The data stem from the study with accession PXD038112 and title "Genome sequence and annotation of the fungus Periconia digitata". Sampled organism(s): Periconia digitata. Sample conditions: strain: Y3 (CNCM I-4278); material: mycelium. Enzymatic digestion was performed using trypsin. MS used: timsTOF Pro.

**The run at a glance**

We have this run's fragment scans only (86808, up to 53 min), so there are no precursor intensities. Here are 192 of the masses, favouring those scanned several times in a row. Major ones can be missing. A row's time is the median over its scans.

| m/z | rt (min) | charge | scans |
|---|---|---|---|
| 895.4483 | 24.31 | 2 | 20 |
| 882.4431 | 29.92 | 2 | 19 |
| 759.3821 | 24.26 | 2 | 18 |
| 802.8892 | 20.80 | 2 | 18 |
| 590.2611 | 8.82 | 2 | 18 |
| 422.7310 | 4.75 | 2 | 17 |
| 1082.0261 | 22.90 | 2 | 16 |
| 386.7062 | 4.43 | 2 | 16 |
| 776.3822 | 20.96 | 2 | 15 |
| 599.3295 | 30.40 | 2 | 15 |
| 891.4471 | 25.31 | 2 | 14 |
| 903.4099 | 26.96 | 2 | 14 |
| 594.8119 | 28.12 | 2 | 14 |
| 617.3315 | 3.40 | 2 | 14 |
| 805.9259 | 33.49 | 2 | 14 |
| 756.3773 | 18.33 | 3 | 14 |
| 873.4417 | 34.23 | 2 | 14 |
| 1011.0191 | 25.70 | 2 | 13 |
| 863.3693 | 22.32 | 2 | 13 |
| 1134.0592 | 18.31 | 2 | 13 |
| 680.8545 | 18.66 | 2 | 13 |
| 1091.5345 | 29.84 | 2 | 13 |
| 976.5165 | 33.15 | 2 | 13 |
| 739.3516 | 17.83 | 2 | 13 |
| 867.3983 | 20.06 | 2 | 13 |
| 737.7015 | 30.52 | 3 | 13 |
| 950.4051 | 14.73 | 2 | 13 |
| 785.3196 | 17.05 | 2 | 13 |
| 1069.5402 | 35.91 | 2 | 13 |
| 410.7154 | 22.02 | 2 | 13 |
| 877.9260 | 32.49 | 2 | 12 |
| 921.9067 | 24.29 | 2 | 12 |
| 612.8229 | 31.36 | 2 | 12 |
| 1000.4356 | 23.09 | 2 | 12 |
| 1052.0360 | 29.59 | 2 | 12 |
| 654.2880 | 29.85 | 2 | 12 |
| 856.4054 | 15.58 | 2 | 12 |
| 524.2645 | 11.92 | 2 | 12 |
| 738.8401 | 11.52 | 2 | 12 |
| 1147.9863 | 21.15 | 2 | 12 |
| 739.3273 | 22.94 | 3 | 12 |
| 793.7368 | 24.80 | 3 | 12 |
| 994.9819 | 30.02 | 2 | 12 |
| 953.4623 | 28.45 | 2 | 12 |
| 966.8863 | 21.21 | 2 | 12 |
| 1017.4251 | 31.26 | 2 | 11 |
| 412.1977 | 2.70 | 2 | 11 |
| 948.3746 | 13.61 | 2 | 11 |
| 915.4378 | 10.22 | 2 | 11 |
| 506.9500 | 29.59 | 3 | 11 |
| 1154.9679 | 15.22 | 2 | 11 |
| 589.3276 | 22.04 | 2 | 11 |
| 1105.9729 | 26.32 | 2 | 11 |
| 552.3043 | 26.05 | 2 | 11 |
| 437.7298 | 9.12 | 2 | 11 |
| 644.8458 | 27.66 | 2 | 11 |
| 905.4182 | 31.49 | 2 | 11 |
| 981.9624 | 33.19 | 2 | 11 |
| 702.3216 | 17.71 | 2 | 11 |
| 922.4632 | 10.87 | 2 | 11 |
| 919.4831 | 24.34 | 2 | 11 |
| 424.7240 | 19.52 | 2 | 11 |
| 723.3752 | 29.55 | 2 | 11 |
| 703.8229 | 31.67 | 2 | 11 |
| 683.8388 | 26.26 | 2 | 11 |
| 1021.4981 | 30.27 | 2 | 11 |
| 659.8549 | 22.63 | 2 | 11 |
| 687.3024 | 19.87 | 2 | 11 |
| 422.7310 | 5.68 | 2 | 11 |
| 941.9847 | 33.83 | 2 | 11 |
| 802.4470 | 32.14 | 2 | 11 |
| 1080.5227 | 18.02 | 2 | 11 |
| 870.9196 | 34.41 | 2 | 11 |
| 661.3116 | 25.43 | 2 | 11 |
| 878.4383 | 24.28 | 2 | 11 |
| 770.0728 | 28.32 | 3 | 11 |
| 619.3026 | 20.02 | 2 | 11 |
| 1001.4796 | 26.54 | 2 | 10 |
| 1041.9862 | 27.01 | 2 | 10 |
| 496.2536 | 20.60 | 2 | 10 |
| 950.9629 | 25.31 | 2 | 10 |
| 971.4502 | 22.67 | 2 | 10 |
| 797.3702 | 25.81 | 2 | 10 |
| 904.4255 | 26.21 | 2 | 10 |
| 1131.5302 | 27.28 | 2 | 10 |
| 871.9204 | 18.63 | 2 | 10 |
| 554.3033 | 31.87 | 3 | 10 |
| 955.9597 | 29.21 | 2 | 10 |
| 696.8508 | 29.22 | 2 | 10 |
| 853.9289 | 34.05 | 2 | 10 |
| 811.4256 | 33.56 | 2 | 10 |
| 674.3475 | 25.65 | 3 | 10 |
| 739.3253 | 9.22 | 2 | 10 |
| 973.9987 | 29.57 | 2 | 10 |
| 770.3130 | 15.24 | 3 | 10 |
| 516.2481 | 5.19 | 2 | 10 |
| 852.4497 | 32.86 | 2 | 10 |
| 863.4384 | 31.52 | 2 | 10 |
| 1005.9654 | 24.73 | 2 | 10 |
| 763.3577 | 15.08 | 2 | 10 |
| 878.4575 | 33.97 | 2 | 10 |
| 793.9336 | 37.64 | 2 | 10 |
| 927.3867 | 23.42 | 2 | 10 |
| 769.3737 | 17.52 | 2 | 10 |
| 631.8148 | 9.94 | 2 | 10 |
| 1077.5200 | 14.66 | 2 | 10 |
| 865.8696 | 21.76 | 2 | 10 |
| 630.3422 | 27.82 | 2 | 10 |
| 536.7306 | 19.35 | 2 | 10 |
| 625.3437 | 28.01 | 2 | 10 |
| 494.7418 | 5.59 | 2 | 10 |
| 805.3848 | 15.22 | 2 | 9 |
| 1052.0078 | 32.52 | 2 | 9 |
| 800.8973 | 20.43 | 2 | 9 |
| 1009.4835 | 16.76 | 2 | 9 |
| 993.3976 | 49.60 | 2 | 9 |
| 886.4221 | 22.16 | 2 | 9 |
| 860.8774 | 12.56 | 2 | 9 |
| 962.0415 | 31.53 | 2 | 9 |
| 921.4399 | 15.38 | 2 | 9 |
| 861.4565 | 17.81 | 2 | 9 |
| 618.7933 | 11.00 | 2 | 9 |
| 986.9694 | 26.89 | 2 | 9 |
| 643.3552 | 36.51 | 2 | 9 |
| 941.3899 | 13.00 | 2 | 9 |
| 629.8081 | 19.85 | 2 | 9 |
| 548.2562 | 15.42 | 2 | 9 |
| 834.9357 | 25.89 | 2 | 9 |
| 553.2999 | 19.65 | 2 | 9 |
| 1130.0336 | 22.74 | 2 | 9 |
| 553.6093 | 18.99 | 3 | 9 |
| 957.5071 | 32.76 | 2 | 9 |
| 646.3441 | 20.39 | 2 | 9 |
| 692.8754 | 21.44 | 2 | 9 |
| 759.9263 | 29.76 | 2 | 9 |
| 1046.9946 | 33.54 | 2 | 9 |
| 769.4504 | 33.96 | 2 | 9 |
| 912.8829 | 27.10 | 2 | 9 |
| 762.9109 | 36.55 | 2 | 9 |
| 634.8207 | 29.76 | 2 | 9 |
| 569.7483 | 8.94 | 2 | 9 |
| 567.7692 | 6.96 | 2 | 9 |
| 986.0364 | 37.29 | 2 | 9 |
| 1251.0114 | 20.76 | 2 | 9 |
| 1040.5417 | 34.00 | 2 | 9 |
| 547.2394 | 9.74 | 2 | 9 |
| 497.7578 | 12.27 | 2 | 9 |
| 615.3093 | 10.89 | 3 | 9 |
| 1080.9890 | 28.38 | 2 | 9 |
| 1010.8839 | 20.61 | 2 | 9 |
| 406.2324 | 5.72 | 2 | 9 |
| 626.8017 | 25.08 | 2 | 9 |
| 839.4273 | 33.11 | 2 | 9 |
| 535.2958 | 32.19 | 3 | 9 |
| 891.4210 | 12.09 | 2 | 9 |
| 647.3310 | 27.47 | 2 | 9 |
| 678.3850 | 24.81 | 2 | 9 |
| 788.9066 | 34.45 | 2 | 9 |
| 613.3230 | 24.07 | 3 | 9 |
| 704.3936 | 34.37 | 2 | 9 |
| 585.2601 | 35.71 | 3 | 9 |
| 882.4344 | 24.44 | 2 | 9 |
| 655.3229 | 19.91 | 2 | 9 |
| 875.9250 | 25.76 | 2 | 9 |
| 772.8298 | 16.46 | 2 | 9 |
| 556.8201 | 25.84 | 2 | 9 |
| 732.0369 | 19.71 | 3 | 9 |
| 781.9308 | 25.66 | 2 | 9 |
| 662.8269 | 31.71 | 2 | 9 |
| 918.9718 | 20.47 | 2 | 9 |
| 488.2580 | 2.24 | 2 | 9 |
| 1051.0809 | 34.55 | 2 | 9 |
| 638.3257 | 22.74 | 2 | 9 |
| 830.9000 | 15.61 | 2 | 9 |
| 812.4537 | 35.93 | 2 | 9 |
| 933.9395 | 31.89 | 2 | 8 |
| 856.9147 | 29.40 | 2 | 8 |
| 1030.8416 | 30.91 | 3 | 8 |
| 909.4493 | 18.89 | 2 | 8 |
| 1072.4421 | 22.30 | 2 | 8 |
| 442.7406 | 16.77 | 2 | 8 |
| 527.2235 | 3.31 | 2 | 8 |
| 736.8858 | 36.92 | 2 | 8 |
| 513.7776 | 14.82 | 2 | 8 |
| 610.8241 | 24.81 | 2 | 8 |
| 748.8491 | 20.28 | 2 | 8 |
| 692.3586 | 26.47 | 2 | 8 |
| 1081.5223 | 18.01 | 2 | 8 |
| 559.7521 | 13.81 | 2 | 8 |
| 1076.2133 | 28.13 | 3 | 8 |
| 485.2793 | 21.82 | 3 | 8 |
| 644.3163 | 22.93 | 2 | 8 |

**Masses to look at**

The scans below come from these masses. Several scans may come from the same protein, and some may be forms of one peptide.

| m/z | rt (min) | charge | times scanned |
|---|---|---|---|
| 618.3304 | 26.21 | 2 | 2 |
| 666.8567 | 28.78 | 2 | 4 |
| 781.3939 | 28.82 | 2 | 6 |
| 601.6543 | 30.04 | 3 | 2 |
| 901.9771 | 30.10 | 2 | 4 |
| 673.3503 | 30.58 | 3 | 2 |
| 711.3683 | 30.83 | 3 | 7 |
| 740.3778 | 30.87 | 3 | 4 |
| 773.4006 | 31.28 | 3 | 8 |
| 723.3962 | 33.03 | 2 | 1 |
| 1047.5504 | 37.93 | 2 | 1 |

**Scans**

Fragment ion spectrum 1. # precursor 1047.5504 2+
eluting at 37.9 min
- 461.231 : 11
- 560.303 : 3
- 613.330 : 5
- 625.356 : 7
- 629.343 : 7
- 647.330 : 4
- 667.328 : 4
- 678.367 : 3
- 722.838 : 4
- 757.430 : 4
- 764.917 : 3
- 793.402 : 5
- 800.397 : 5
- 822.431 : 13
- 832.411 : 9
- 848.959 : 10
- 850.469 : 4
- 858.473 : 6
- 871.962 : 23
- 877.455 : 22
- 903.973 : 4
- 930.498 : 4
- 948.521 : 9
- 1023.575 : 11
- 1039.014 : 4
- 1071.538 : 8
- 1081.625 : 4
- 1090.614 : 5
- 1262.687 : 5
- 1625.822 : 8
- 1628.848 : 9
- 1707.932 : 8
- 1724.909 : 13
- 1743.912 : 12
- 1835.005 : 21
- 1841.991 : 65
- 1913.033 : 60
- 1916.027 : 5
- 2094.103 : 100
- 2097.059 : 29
Match: VDVFVSNAGSLKPLDTVVAY
Probability: 99%
Lower-ranked matches: none found
Annotation:
b4 461.23
b5 560.30
b6 647.33
y6 667.33
b16^2 822.43
b8 832.41
b17^2 871.96
y8 877.46
b19-17^2 948.52
b11-18 1071.54
y12 1262.69
b16-18 1625.82
b17-18 1724.91
b18 1841.99
b19 1913.03
precursor 2094.10

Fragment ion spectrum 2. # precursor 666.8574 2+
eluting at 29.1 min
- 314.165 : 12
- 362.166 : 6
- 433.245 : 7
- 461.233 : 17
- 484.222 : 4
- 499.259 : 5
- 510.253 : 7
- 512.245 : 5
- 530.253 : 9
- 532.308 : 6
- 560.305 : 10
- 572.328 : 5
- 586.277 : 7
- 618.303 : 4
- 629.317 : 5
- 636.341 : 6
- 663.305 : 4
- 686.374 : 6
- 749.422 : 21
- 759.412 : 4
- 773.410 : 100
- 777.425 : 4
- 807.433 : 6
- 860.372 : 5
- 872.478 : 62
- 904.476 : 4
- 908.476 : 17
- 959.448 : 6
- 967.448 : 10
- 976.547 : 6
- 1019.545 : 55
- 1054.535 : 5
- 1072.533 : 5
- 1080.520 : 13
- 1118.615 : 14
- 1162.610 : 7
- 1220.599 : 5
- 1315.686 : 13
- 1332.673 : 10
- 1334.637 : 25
Match: VDVFVSNAGSLKP
Probability: 90%
Lower-ranked matches: none found
Annotation:
b3 314.17
internal DVF 362.17
a4 433.25
b4 461.23
a5 532.31
b5 560.31
b6-18 629.32
y7 686.37
y8 773.41
y9 872.48
b10-17 959.45
y10 1019.55
b11-17 1072.53
y11 1118.62

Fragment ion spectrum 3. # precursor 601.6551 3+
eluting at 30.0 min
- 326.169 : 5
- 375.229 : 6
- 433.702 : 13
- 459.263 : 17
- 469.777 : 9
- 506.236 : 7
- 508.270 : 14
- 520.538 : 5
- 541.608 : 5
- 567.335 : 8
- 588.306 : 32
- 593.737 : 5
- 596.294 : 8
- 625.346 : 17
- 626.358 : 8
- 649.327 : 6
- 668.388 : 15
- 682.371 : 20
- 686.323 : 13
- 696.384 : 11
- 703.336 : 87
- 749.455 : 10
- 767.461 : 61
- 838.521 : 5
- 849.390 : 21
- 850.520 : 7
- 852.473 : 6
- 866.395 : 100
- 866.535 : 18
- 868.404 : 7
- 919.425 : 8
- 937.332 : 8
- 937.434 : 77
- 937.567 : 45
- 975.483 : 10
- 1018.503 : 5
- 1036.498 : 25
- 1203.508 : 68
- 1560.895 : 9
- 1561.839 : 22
Match: LKPLDTVVAYDEGNLR
Probability: 90%
Lower-ranked matches: none found
Annotation:
internal PLD 326.17
b7-18^2 375.23
y7^2 433.70
y4 459.26
y5 588.31
b6 668.39
y6 703.34
b7-18 749.46
b7 767.46
y7 866.40
b8 866.54
y8-18 919.43
y8 937.43
b9 937.57
y9 1036.50

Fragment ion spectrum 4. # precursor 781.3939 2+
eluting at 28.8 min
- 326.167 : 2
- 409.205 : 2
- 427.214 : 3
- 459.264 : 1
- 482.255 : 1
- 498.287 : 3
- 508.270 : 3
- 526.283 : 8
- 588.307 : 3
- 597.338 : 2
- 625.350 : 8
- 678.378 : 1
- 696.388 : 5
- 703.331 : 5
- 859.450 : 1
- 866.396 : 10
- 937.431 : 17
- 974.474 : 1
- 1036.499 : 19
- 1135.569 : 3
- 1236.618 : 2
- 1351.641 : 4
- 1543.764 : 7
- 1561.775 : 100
Compared with scan 3, this peptide measures about 241.17 Da lighter. Recurring here: scan 3's y4, y5, y6, y7, y8 and y9. Moved by the same mass: that scan's b6 to 427.21 (b4 here), b7 to 526.28 (b5 here), b8 to 625.35 (b6 here), b9 to 696.39 (b7 here).
Match: PLDTVVAYDEGNLR
Probability: 99%
Lower-ranked matches: none found
Annotation:
b3 326.17
b4-18 409.21
b4 427.21
y4 459.26
a5 498.29
b5-18 508.27
b5 526.28
y5 588.31
b6 625.35
b7-18 678.38
b7 696.39
y6 703.33
b8 859.45
y7 866.40
y8 937.43
b9 974.47
y9 1036.50
y10 1135.57
y11 1236.62
y12 1351.64
precursor 1561.78

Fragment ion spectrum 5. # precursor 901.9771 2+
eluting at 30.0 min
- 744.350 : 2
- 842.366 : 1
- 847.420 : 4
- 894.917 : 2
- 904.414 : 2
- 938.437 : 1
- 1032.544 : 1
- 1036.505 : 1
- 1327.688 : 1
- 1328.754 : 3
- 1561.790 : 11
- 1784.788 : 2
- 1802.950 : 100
Match: LKPLDTVVAYDEGNLR
Probability: 60%
Lower-ranked matches: other (40%)
Annotation:
y9 1036.51
b12-17 1327.69
y14 1561.79

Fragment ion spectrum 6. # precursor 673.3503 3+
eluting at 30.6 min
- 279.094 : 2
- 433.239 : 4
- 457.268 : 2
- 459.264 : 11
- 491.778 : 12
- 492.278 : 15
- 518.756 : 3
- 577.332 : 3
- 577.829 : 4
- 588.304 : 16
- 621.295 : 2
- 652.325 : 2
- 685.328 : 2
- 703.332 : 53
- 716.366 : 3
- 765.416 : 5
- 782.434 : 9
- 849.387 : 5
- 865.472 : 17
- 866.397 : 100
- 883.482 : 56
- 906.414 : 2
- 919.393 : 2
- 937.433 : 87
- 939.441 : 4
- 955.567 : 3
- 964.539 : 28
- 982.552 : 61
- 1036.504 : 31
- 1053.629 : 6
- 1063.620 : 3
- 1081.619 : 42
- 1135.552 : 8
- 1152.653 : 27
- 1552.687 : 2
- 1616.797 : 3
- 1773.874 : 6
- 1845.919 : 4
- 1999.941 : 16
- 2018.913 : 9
Against scan 3, the neutral mass is about 215.09 Da heavier. Recurring here: that scan's y4, y5, y6, y7, y8 and y9. Moved by the same mass: that scan's b6 to 883.48 (b9 here), b7 to 982.55 (b10 here), b8 to 1081.62 (b11 here), b9 to 1152.65 (b12 here).
Match: AGSLKPLDTVVAYDEGNLR
Probability: 99%
Lower-ranked matches: none found
Annotation:
internal YD 279.09
b9-18^2 433.24
b5 457.27
y4 459.26
b10^2 491.78
b10^2 isotope 492.28
y9^2 518.76
y5 588.30
y6-18 685.33
y6 703.33
b8-17 765.42
b8 782.43
b9-18 865.47
y7 866.40
b9 883.48
y8 937.43
b10-18 964.54
b10 982.55
y9 1036.50
a11 1053.63
b11-18 1063.62
b11 1081.62
y10 1135.55
b12 1152.65
b16 1616.80

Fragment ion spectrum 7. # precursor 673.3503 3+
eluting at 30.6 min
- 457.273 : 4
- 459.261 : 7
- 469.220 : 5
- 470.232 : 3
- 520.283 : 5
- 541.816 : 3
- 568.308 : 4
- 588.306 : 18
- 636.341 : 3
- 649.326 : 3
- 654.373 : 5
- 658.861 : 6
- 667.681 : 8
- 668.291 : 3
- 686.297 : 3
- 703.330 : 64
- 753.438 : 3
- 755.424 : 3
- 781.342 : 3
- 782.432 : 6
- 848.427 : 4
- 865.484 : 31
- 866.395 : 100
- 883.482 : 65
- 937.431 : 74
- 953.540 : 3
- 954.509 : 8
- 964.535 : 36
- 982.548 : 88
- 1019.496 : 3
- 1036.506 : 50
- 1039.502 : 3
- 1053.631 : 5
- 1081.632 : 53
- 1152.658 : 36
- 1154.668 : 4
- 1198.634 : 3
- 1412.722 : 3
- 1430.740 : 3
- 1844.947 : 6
The same precursor as scan 6 and at about the same time. The peaks in common include that scan's b11, b12, y4, y5, y6, y7, y8 and y9.
Match: AGSLKPLDTVVAYDEGNLR
Probability: 99%
Lower-ranked matches: none found
Annotation:
b5 457.27
y4 459.26
y8^2 469.22
y5 588.31
precursor-17^3 667.68
y6-17 686.30
y6 703.33
b8 782.43
y7 866.40
b9 883.48
y8 937.43
b10-18 964.54
b10 982.55
y9 1036.51
b11 1081.63
b12 1152.66
b14-18 1412.72
b14 1430.74

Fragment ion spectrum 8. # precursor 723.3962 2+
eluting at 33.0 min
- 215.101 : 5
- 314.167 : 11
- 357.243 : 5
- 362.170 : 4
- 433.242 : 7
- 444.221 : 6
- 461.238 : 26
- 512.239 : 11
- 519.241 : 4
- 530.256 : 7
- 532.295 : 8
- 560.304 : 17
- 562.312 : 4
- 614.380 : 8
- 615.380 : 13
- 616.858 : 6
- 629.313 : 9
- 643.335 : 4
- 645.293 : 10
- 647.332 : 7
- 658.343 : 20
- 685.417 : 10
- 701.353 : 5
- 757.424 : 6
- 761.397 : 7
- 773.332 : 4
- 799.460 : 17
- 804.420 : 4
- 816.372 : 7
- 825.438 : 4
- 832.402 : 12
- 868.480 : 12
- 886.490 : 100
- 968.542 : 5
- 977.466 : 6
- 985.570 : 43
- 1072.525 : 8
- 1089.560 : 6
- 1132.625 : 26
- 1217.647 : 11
Relative to scan 2, this peptide measures about 113.08 Da heavier. Shared peaks include scan 2's b3, b4 and b5. Moved by the same mass: scan 2's y7 to 799.46 (y8 here), y8 to 886.49 (y9 here), y9 to 985.57 (y10 here), y10 to 1132.63 (y11 here).
Match: VDVFVSNAGSLKPL
Probability: 99%
Lower-ranked matches: none found
Annotation:
b2 215.10
b3 314.17
y3 357.24
internal DVF 362.17
a4 433.24
b4 461.24
b5 560.30
y6 614.38
b6-18 629.31
b6 647.33
y7 685.42
y8 799.46
a8 804.42
b8 832.40
y9-18 868.48
y9 886.49
y10-17 968.54
y10 985.57
b11-17 1072.53
b11 1089.56
y11 1132.63
b12 1217.65

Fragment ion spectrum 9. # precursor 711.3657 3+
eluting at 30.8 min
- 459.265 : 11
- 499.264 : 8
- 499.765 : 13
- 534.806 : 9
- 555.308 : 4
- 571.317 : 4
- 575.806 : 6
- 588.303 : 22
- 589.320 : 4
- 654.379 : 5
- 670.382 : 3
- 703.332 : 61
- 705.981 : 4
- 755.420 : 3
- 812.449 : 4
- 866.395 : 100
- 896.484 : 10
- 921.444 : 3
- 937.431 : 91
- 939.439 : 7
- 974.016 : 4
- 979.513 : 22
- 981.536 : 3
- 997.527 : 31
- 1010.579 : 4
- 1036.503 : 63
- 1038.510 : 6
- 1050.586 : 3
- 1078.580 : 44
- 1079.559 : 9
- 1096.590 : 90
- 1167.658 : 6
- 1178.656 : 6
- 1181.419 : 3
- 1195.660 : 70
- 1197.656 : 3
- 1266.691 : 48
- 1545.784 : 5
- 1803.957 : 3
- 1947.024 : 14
Against scan 6, the neutral mass is about 114.05 Da heavier. Shared peaks include that scan's y4, y5, y6, y7, y8 and y9. Shifted by that mass: that scan's b5 to 571.32 (b6 here), b8 to 896.48 (b9 here), b9 to 997.53 (b10 here), b10 to 1096.59 (b11 here), b11 to 1195.66 (b12 here).
Match: NAGSLKPLDTVVAYDEGNLR
Probability: 99%
Lower-ranked matches: none found
Annotation:
y4 459.27
b10^2 499.26
b6 571.32
y5 588.30
b12-18^2 589.32
y6 703.33
y7 866.40
b9 896.48
y8 937.43
y18^2 974.02
b10-18 979.51
b10 997.53
y9 1036.50
b11-18 1078.58
b11-17 1079.56
b11 1096.59
b12-17 1178.66
b12 1195.66
b13 1266.69
y18 1947.02

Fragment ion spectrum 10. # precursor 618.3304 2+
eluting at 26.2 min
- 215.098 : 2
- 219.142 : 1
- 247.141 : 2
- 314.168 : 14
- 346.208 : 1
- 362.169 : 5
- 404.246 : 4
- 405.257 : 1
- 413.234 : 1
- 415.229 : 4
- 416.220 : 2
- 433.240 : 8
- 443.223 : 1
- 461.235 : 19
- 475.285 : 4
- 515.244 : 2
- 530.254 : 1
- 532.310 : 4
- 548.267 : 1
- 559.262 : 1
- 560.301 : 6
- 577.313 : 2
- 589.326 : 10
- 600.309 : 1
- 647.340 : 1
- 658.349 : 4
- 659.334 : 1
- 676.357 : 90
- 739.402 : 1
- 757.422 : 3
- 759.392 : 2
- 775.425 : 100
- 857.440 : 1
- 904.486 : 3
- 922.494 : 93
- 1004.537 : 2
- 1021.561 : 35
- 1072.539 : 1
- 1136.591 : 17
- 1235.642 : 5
Against scan 2, this peptide measures about 97.05 Da lighter. The peaks in common include that scan's b3, b4 and b5. Shifted by that mass: that scan's y7 to 589.33 (y6 here), y8 to 676.36 (y7 here), y9 to 775.43 (y8 here), y10 to 922.49 (y9 here), y11 to 1021.56 (y10 here).
Match: VDVFVSNAGSLK
Probability: 99%
Lower-ranked matches: none found
Annotation:
b2 215.10
internal VF 247.14
b3 314.17
internal VFV 346.21
internal DVF 362.17
y4 404.25
a4 433.24
b4-18 443.22
b4 461.24
y5 475.29
a5 532.31
b5 560.30
y6 589.33
b6 647.34
y7-18 658.35
y7-17 659.33
y7 676.36
y8-18 757.42
y8 775.43
y9-18 904.49
y9 922.49
y10-17 1004.54
y10 1021.56
y11 1136.59

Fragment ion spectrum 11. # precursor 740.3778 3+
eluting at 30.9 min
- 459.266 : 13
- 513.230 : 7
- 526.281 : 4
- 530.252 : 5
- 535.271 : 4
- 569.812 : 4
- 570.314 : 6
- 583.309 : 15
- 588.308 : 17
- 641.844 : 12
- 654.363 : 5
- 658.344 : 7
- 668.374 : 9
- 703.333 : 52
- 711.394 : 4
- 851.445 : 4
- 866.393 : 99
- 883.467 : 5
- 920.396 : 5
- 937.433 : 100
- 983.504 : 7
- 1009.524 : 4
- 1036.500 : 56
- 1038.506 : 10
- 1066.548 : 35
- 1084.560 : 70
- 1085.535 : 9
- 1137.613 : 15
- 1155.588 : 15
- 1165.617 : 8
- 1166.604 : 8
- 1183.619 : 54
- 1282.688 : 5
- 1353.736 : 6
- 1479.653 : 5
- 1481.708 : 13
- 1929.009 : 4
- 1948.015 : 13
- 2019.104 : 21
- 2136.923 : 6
Relative to scan 9, this peptide measures about 87.04 Da heavier. Shared peaks include that scan's y4, y5, y6, y7, y8 and y9. Shifted by that mass: scan 9's b6 to 658.34 (b7 here), b9 to 983.50 (b10 here), b10 to 1084.56 (b11 here), b11 to 1183.62 (b12 here), b12 to 1282.69 (b13 here).
Match: SNAGSLKPLDTVVAYDEGNLR
Probability: 99%
Lower-ranked matches: none found
Annotation:
y4 459.27
b6-17 513.23
internal PLDTV 526.28
b6 530.25
b12-18^2 583.31
y5 588.31
b13^2 641.84
b7 658.34
b14-18^2 668.37
y6 703.33
b9-17 851.45
y7 866.39
y8-17 920.40
y8 937.43
b10 983.50
y19^2 1009.52
y9 1036.50
y20^2 1066.55
b11 1084.56
b12-18 1165.62
b12-17 1166.60
b12 1183.62
b13 1282.69
b14 1353.74
y18-18 1929.01

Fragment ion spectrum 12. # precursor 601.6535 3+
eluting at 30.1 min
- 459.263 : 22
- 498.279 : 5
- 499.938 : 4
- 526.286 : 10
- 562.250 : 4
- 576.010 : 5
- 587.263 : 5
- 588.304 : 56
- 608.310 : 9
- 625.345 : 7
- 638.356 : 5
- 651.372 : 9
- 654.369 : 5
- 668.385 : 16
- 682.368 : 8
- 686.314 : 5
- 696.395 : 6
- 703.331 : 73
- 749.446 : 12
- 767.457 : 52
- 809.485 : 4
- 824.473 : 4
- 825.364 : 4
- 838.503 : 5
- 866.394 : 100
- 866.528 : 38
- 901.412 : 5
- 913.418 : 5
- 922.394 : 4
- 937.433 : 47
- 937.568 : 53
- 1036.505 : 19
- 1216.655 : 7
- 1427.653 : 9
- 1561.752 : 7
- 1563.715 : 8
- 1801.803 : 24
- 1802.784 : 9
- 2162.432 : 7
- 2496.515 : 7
The same precursor as scan 3 and at about the same time. Shared peaks include scan 3's b8, b9, y4, y5, y6, y7, y8 and y9.
Match: LKPLDTVVAYDEGNLR
Probability: 90%
Lower-ranked matches: none found
Annotation:
y4 459.26
internal PLDTV 526.29
y5 588.30
b6-17 651.37
b6 668.39
y6-17 686.31
y6 703.33
b7-18 749.45
b7 767.46
y7 866.39
b8 866.53
y8 937.43
b9 937.57
y9 1036.51
y14 1561.75

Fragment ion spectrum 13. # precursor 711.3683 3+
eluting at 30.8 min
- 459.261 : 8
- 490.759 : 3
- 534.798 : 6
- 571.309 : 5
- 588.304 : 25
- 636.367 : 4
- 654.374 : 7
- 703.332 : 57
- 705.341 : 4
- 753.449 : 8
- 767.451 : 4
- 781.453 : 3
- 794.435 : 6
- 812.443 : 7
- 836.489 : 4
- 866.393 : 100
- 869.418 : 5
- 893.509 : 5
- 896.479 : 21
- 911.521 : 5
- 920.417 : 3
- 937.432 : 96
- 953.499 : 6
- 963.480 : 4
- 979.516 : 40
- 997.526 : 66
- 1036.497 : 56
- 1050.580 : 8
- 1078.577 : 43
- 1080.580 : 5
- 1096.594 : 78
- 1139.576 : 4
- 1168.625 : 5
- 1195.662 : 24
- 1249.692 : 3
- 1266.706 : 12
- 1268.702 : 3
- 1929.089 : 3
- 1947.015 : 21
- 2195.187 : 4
Same precursor as scan 9 and at about the same time. Recurring here: that scan's b13, y4, y5, y6, y7, y8, y9 and y18.
Match: NAGSLKPLDTVVAYDEGNLR
Probability: 99%
Lower-ranked matches: none found
Annotation:
y4 459.26
b10-17^2 490.76
b6 571.31
y5 588.30
y6 703.33
b8 781.45
y7 866.39
b9 896.48
y8-17 920.42
y8 937.43
b10-18 979.52
b10 997.53
y9 1036.50
b11-18 1078.58
b11 1096.59
b12 1195.66
b13-17 1249.69
b13 1266.71
y18 1947.02

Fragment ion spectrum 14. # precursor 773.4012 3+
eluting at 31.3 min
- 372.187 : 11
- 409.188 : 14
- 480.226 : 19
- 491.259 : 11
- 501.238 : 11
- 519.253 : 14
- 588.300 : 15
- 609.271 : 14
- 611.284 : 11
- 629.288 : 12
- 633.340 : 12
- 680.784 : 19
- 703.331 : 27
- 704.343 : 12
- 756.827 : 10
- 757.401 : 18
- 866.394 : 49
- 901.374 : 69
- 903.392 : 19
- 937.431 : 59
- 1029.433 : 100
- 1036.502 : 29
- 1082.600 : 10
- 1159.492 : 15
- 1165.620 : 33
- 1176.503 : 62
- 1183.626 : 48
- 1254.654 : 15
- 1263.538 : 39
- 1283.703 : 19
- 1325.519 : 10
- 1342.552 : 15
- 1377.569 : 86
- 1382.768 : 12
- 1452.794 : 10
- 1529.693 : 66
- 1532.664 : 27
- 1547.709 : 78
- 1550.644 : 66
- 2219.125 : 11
Compared with scan 11, the neutral mass is about 99.07 Da heavier. Shared peaks include scan 11's y5, y6, y7, y8 and y9. Shifted by that mass: scan 11's b11 to 1183.63 (b12 here), b14 to 1452.79 (b15 here).
Match: VSNAGSLKPLDTVVAYDEGNLR
Probability: 90%
Lower-ranked matches: none found
Annotation:
b4 372.19
y5 588.30
b13-17^2 633.34
y6 703.33
y7 866.39
y8 937.43
y9 1036.50
b12-18 1165.62
b12 1183.63
b15 1452.79
y21 2219.13

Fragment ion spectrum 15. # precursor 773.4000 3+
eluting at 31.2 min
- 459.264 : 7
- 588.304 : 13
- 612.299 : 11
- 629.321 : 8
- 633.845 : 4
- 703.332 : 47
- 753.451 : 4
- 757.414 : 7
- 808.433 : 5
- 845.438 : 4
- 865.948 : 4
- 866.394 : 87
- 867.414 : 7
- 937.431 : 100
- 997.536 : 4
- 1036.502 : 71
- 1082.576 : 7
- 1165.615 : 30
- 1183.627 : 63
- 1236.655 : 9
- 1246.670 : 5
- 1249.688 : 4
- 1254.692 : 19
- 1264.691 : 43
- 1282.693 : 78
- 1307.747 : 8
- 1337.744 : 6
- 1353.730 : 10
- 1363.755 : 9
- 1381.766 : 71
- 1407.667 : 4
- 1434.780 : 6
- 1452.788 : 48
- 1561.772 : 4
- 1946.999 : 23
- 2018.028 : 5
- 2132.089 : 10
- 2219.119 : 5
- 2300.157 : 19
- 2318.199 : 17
The same precursor as scan 14 and at about the same time. Recurring here: that scan's b12, b15, y5, y6, y7, y8, y9 and y21.
Match: VSNAGSLKPLDTVVAYDEGNLR
Probability: 99%
Lower-ranked matches: none found
Annotation:
y4 459.26
y5 588.30
b7-17 612.30
b7 629.32
y6 703.33
b8 757.41
b16^2 808.43
y15^2 845.44
b17^2 865.95
y7 866.39
y8 937.43
y9 1036.50
b11 1082.58
b12-18 1165.62
b12 1183.63
a13 1254.69
b13-18 1264.69
b13 1282.69
b14-18 1363.76
b14 1381.77
b15-18 1434.78
b15 1452.79
y14 1561.77
y18 1947.00
y19 2018.03
y20 2132.09
y21 2219.12

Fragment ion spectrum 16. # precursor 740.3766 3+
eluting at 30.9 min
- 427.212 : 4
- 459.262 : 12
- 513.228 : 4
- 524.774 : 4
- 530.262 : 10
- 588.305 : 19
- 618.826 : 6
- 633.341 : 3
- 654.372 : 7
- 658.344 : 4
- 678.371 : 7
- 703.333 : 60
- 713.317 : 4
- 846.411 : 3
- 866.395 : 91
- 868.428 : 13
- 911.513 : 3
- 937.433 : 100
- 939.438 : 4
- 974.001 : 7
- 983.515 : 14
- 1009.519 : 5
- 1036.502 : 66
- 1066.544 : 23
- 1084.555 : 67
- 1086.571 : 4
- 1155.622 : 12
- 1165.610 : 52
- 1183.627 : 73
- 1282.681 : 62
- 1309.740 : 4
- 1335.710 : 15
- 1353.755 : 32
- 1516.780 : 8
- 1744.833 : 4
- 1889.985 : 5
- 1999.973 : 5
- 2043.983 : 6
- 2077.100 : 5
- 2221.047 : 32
Same precursor as scan 11 and at about the same time. Shared peaks include that scan's y4, y5, y6, y7, y8, y9, y19^2 and y20^2.
Match: SNAGSLKPLDTVVAYDEGNLR
Probability: 99%
Lower-ranked matches: none found
Annotation:
y4 459.26
b6-17 513.23
b6 530.26
y5 588.31
y11^2 618.83
b13-17^2 633.34
b7 658.34
y6 703.33
y7 866.40
y8 937.43
y18^2 974.00
b10 983.52
y19^2 1009.52
y9 1036.50
y20^2 1066.54
b11 1084.56
a12 1155.62
b12-18 1165.61
b12 1183.63
b13 1282.68
b14-18 1335.71
b14 1353.76
b15 1516.78
y17 1889.99

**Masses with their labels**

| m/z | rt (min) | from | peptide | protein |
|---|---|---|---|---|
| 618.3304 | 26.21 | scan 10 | VDVFVSNAGSLK | NAD(P)-binding protein (A0A9W4XR56) |
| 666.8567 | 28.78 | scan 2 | VDVFVSNAGSLKP | NAD(P)-binding protein (A0A9W4XR56) |
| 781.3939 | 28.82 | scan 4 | PLDTVVAYDEGNLR | NAD(P)-binding protein (A0A9W4XR56) |
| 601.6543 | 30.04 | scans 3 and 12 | LKPLDTVVAYDEGNLR | NAD(P)-binding protein (A0A9W4XR56) |
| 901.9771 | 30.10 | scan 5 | LKPLDTVVAYDEGNLR (uncertain) | NAD(P)-binding protein (A0A9W4XR56), if the peptide is right |
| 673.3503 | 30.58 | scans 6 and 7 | AGSLKPLDTVVAYDEGNLR | NAD(P)-binding protein (A0A9W4XR56) |
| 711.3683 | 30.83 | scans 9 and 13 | NAGSLKPLDTVVAYDEGNLR | NAD(P)-binding protein (A0A9W4XR56) |
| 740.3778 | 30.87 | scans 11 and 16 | SNAGSLKPLDTVVAYDEGNLR | NAD(P)-binding protein (A0A9W4XR56) |
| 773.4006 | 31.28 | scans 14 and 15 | VSNAGSLKPLDTVVAYDEGNLR | NAD(P)-binding protein (A0A9W4XR56) |
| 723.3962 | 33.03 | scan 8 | VDVFVSNAGSLKPL | NAD(P)-binding protein (A0A9W4XR56) |
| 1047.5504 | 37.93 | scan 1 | VDVFVSNAGSLKPLDTVVAY | NAD(P)-binding protein (A0A9W4XR56) |

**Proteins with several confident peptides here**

- Scans 1, 2, 3, 4, 6, 7, 8, 9, 10, 11, 12, 13, 14, 15 and 16: 10 peptides of NAD(P)-binding protein (PDIGIT_LOCUS2719, A0A9W4XR56). These scans cover residues 123-148 of its 295 residues. Scan 5 may belong here too.